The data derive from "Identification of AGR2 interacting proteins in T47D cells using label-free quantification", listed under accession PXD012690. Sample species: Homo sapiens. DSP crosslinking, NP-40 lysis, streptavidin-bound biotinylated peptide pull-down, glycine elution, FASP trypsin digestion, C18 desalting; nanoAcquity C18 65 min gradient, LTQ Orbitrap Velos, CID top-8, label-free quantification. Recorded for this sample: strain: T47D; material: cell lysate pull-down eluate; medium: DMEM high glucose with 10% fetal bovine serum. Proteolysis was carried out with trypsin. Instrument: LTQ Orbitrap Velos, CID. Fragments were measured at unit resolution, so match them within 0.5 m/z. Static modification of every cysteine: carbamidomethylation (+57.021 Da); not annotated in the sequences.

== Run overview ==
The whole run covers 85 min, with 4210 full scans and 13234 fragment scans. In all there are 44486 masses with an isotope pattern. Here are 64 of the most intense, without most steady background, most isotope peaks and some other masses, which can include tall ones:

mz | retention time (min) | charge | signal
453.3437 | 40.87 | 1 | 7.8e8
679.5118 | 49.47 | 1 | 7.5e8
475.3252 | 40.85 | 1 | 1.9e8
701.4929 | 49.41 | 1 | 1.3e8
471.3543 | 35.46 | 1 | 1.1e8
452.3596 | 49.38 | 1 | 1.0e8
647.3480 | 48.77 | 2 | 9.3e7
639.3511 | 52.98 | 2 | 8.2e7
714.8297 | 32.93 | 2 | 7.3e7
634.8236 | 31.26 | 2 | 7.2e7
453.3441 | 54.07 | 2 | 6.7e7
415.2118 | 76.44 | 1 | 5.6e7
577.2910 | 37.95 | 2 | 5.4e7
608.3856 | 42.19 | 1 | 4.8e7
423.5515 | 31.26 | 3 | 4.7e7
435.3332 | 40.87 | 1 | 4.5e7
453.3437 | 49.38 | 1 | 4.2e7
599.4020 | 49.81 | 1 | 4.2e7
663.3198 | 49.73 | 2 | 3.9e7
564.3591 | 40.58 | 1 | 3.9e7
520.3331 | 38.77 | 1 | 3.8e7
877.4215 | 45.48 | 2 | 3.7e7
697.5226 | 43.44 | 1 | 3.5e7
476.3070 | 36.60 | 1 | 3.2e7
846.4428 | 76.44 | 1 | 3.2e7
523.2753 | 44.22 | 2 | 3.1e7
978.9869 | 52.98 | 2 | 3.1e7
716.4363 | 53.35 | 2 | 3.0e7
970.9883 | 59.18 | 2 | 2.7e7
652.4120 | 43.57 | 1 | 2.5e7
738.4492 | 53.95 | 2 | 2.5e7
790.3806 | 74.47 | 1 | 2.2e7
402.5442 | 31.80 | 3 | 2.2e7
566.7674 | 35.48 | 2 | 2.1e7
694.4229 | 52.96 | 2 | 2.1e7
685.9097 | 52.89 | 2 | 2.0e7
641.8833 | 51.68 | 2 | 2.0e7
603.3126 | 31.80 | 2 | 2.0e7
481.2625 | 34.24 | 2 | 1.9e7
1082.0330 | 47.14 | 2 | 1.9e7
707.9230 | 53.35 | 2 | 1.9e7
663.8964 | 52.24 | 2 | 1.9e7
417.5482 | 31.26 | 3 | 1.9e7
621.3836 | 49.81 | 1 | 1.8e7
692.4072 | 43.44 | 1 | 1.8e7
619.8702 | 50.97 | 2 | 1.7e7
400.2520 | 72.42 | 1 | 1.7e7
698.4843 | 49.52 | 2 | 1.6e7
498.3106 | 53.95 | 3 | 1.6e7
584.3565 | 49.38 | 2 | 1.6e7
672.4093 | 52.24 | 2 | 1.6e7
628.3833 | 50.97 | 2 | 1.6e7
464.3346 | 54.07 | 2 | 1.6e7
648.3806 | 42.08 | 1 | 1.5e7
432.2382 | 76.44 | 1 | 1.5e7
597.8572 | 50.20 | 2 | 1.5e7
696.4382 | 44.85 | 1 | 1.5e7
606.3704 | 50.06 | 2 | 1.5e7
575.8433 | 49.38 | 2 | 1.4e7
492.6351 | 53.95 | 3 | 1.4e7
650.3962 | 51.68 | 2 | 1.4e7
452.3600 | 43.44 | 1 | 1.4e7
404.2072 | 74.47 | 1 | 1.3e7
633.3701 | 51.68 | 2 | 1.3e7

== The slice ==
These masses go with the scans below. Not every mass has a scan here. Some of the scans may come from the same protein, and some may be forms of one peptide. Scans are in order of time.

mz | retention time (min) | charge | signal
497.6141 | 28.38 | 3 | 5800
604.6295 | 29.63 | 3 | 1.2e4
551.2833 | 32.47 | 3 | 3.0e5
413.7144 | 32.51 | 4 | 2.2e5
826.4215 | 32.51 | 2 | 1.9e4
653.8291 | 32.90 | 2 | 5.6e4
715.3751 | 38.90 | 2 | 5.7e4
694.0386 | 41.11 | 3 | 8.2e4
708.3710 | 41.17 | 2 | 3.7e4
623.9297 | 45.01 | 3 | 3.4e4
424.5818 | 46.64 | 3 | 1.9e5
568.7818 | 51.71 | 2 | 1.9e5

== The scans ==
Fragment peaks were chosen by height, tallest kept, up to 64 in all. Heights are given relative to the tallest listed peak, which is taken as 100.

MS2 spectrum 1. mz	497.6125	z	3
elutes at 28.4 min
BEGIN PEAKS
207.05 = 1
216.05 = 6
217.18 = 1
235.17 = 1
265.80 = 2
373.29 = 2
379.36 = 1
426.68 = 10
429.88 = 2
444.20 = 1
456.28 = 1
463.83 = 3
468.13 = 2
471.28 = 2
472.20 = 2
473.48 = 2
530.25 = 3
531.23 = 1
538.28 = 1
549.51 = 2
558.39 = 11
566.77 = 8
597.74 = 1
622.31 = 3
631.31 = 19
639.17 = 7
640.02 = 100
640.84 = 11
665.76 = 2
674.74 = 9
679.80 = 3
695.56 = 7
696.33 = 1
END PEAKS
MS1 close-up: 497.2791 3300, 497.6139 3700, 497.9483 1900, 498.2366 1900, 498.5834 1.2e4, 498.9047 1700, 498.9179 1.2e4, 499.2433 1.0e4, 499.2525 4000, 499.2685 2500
Peak assignments: [(426.68, "y(8)++"), (640.02, "y(12)++"), (566.77, "y(11)-H2O++"), (622.31, "b(6)-H2O+"), (631.31, "y(12)-H2O++ or y(12)-NH3++")]
Top candidate: (pyro)-QTQLGELPNGPLLK
Estimated probability: 0.30
From: Tubby-related protein 4 (TULP4, Q9NRJ4), if the peptide is right

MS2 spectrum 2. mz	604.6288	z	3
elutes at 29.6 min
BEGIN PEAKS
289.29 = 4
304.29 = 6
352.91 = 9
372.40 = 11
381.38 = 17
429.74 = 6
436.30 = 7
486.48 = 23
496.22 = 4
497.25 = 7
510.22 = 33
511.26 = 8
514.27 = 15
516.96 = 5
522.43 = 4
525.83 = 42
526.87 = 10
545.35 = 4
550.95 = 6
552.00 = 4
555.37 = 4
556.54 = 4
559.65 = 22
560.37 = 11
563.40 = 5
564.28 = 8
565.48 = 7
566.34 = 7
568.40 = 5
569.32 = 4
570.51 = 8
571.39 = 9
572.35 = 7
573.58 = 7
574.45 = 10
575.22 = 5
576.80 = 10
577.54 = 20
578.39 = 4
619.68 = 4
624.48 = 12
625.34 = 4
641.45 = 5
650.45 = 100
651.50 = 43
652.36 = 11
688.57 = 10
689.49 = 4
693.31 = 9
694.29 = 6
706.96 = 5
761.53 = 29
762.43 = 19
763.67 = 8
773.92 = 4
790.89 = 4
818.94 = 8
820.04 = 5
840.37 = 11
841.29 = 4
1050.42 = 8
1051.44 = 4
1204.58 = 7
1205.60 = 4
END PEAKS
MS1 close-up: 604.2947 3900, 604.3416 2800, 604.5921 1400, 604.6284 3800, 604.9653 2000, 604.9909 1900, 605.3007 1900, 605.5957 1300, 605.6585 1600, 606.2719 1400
Peak assignments: no ion series assigned
Top candidate: none found

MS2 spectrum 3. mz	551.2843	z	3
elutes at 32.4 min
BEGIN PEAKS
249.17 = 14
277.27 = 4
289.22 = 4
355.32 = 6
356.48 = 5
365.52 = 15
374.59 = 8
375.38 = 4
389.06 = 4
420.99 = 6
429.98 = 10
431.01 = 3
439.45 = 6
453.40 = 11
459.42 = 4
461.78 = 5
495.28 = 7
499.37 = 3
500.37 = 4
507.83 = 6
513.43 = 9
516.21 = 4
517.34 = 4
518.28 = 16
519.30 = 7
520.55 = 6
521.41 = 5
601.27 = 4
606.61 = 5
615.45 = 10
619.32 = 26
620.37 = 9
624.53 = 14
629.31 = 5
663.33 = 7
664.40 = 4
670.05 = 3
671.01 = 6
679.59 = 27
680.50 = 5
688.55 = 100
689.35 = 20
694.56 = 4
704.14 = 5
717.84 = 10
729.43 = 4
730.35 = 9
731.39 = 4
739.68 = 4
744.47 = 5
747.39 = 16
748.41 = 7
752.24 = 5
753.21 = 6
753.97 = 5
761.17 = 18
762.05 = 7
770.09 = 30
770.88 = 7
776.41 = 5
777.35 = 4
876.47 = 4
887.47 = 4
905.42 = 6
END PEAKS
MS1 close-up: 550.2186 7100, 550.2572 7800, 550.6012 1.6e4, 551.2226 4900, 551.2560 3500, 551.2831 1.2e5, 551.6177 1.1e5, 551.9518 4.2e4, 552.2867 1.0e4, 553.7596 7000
Peak assignments: [(355.32, "y(3)+"), (518.28, "y(4)+"), (619.32, "y(5)+"), (747.39, "y(6)+"), (374.59, "y(6)++"), (876.47, "y(7)+"), (495.28, "y(8)++"), (624.53, "y(10)++"), (688.55, "y(11)++"), (770.09, "y(12)++"), (277.27, "b(2)+"), (663.33, "b(5)+"), (776.41, "b(6)+"), (905.42, "b(7)+"), (453.40, "b(7)++"), (717.84, "b(11)++"), (730.35, "y(6)-NH3+"), (615.45, "y(10)-H2O++"), (679.59, "y(11)-H2O++"), (249.17, "a(2)+"), (519.30, "y(4)+ isotope"), (620.37, "y(5)+ isotope"), (731.39, "y(6)-NH3+ isotope"), (748.41, "y(6)+ isotope")]
Top candidate: LYKEELEQTYHAK
Estimated probability: 0.99
From: Lamin-B1 (LMNB1, P20700)

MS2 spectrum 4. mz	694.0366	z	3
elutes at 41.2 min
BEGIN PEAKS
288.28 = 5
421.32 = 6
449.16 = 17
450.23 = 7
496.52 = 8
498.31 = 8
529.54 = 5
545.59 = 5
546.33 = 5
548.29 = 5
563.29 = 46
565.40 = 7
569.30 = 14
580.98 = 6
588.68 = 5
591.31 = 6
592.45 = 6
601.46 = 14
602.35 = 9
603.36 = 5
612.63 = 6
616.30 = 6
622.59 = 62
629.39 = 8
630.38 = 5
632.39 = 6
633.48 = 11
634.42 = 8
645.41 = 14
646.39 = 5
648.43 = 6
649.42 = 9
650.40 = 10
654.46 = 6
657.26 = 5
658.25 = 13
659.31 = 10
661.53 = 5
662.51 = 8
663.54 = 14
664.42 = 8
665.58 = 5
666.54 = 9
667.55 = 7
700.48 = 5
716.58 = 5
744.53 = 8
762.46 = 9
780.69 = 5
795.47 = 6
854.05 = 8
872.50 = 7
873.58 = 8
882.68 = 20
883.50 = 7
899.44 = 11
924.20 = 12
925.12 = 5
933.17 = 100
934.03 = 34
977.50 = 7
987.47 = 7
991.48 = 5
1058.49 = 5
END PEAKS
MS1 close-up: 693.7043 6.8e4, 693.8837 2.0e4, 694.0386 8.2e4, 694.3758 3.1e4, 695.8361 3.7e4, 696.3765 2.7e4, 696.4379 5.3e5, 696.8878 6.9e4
Peak assignments: [(498.31, "y(4)+"), (569.30, "y(5)+"), (795.47, "y(7)+"), (991.48, "y(9)+"), (496.52, "y(9)++"), (716.58, "y(13)++"), (854.05, "y(15)++"), (882.68, "y(16)++"), (933.17, "y(17)++"), (622.59, "y(17)+++"), (648.43, "b(6)+"), (987.47, "b(9)+"), (873.58, "y(16)-H2O++"), (924.20, "y(17)-H2O++"), (288.28, "a(3)+")]
Top candidate: TITGFQTHTTPVLLAHGER as its M+1 isotope
Estimated probability: 0.90
From: 26S proteasome non-ATPase regulatory subunit 2 (PSMD2, Q13200)

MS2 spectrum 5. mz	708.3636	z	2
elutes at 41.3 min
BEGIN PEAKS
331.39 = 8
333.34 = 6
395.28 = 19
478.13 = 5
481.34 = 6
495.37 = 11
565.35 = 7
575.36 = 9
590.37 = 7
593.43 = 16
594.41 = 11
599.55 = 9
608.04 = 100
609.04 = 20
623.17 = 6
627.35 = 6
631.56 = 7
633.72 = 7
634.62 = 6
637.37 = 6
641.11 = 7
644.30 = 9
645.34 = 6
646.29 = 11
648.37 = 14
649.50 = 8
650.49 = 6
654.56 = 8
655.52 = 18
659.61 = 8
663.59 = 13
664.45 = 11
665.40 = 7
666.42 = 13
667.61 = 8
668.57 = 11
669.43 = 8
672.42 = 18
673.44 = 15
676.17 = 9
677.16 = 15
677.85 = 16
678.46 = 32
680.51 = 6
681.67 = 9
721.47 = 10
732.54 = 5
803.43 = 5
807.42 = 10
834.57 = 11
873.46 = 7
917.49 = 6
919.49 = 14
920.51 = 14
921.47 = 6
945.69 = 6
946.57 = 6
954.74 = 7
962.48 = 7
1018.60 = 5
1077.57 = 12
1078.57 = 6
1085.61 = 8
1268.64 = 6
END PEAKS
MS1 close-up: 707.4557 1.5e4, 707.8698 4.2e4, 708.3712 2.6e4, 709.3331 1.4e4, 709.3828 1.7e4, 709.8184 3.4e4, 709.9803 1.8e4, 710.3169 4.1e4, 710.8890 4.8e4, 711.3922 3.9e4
Peak assignments: [(495.37, "y(4)+"), (721.47, "y(6)+"), (834.57, "y(7)+"), (962.48, "y(8)+"), (1077.57, "y(9)+"), (608.04, "y(10)++"), (672.42, "y(11)++"), (807.42, "b(7)+"), (920.51, "b(8)+"), (1268.64, "b(11)+"), (590.37, "y(5)-H2O+"), (921.47, "b(8)+ isotope"), (1078.57, "y(9)+ isotope")]
Top candidate: AEHDQLLLNYAK as its M+1 isotope
Estimated probability: 0.90
From: Lamin-B1 (LMNB1, P20700)

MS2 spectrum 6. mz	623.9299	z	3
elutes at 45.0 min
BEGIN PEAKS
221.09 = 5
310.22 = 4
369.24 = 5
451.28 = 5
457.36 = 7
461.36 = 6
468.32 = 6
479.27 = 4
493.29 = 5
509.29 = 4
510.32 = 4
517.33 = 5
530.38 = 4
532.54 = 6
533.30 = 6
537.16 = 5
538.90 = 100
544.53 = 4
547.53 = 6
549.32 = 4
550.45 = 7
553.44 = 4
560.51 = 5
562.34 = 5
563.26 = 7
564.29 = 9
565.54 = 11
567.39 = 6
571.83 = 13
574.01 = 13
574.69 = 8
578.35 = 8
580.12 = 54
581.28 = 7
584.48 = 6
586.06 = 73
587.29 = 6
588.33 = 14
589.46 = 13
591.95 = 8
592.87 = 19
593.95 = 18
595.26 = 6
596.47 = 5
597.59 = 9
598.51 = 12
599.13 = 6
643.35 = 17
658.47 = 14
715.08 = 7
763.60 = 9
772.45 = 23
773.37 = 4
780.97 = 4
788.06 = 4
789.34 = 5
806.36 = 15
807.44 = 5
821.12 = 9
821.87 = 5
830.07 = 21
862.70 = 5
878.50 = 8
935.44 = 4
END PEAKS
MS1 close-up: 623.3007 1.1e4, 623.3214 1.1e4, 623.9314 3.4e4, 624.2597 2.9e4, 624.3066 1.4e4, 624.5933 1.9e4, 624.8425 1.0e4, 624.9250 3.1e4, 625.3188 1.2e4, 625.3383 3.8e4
Peak assignments: no ion series assigned
Top candidate: unassigned

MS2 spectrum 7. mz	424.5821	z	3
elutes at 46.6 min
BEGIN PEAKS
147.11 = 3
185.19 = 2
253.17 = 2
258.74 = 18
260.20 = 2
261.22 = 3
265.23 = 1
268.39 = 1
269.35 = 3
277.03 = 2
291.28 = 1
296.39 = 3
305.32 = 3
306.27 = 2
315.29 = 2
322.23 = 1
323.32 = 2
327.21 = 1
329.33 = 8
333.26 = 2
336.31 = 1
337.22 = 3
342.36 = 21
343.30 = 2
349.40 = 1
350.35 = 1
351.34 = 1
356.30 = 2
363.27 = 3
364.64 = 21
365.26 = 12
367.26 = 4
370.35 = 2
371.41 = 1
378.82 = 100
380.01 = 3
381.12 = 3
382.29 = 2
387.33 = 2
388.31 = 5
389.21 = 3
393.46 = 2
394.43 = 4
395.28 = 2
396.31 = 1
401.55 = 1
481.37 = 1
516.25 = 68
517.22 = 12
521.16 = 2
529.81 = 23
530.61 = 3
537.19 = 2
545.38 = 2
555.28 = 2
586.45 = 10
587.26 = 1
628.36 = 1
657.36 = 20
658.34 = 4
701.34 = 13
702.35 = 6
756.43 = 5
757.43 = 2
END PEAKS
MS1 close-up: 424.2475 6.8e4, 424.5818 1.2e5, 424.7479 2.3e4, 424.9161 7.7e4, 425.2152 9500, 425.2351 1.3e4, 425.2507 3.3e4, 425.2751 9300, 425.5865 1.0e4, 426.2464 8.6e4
Peak assignments: [(657.36, "y(6)+"), (329.33, "y(6)++"), (756.43, "y(7)+"), (378.82, "y(7)++"), (516.25, "b(5)+"), (258.74, "b(5)++"), (363.27, "b(8)-H2O++"), (517.22, "b(5)+ isotope"), (658.34, "y(6)+ isotope"), (757.43, "y(7)+ isotope")]
Top candidate: VMVEGVGARVVR
Estimated probability: 0.30
From: E3 ubiquitin-protein ligase MIB1 (MIB1, Q86YT6), if the peptide is right

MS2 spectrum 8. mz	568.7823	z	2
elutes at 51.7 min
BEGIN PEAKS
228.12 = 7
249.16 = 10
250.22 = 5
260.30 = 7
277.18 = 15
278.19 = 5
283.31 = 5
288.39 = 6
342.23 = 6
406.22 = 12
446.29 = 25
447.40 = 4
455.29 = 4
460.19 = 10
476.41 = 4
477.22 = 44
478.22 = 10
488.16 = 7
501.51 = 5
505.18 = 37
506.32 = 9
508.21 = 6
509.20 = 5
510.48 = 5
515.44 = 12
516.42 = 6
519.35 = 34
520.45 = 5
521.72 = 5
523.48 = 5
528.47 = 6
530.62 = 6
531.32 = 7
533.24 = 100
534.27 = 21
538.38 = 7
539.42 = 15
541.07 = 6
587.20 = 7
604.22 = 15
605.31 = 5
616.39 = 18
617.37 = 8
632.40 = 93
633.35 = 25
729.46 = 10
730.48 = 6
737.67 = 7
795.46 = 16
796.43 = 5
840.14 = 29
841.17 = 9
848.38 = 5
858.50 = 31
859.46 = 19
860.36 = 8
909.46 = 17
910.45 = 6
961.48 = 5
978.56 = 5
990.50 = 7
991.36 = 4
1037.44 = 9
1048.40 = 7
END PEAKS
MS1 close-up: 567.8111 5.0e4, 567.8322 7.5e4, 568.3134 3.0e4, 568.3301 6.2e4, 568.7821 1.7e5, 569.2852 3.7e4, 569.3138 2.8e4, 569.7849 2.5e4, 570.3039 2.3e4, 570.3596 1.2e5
Peak assignments: [(446.29, "y(3)+"), (533.24, "y(4)+"), (604.22, "b(5)+"), (587.20, "b(5)-NH3+"), (447.40, "y(3)+ isotope"), (534.27, "y(4)+ isotope"), (605.31, "b(5)+ isotope")]
Top candidate: SSWSRSRDR
Estimated probability: 0.45
Also possible: EM(ox)EAKRAER as its M+1 isotope [0.10]
More than one peptide fits the precursor and some of the fragments.
From: Neuropeptide FF receptor 2 (NPFFR2, Q9Y5X5), if the peptide is right

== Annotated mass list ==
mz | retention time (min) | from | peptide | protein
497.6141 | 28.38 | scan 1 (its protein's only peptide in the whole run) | (pyro)-QTQLGELPNGPLLK (only a guess) | TULP4, if the peptide is right (rests on one peptide)
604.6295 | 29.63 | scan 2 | not assigned | -
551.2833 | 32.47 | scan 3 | LYKEELEQTYHAK | LMNB1
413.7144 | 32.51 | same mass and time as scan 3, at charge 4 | LYKEELEQTYHAK | LMNB1
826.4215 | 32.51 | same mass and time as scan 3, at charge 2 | LYKEELEQTYHAK | LMNB1
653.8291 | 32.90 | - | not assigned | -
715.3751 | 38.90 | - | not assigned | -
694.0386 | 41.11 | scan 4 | TITGFQTHTTPVLLAHGER as its M+1 isotope | PSMD2
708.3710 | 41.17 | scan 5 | AEHDQLLLNYAK as its M+1 isotope | LMNB1
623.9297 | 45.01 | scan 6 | not assigned | -
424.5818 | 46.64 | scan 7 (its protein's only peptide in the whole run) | VMVEGVGARVVR (only a guess) | MIB1, if the peptide is right (rests on one peptide)
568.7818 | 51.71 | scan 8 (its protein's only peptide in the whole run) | SSWSRSRDR (only a guess) | NPFFR2, if the peptide is right (rests on one peptide)

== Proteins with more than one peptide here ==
- Scans 3 and 5: 2 peptides of Lamin-B1 (LMNB1, P20700). These scans cover residues 112-123 and 259-271 of its 586 residues.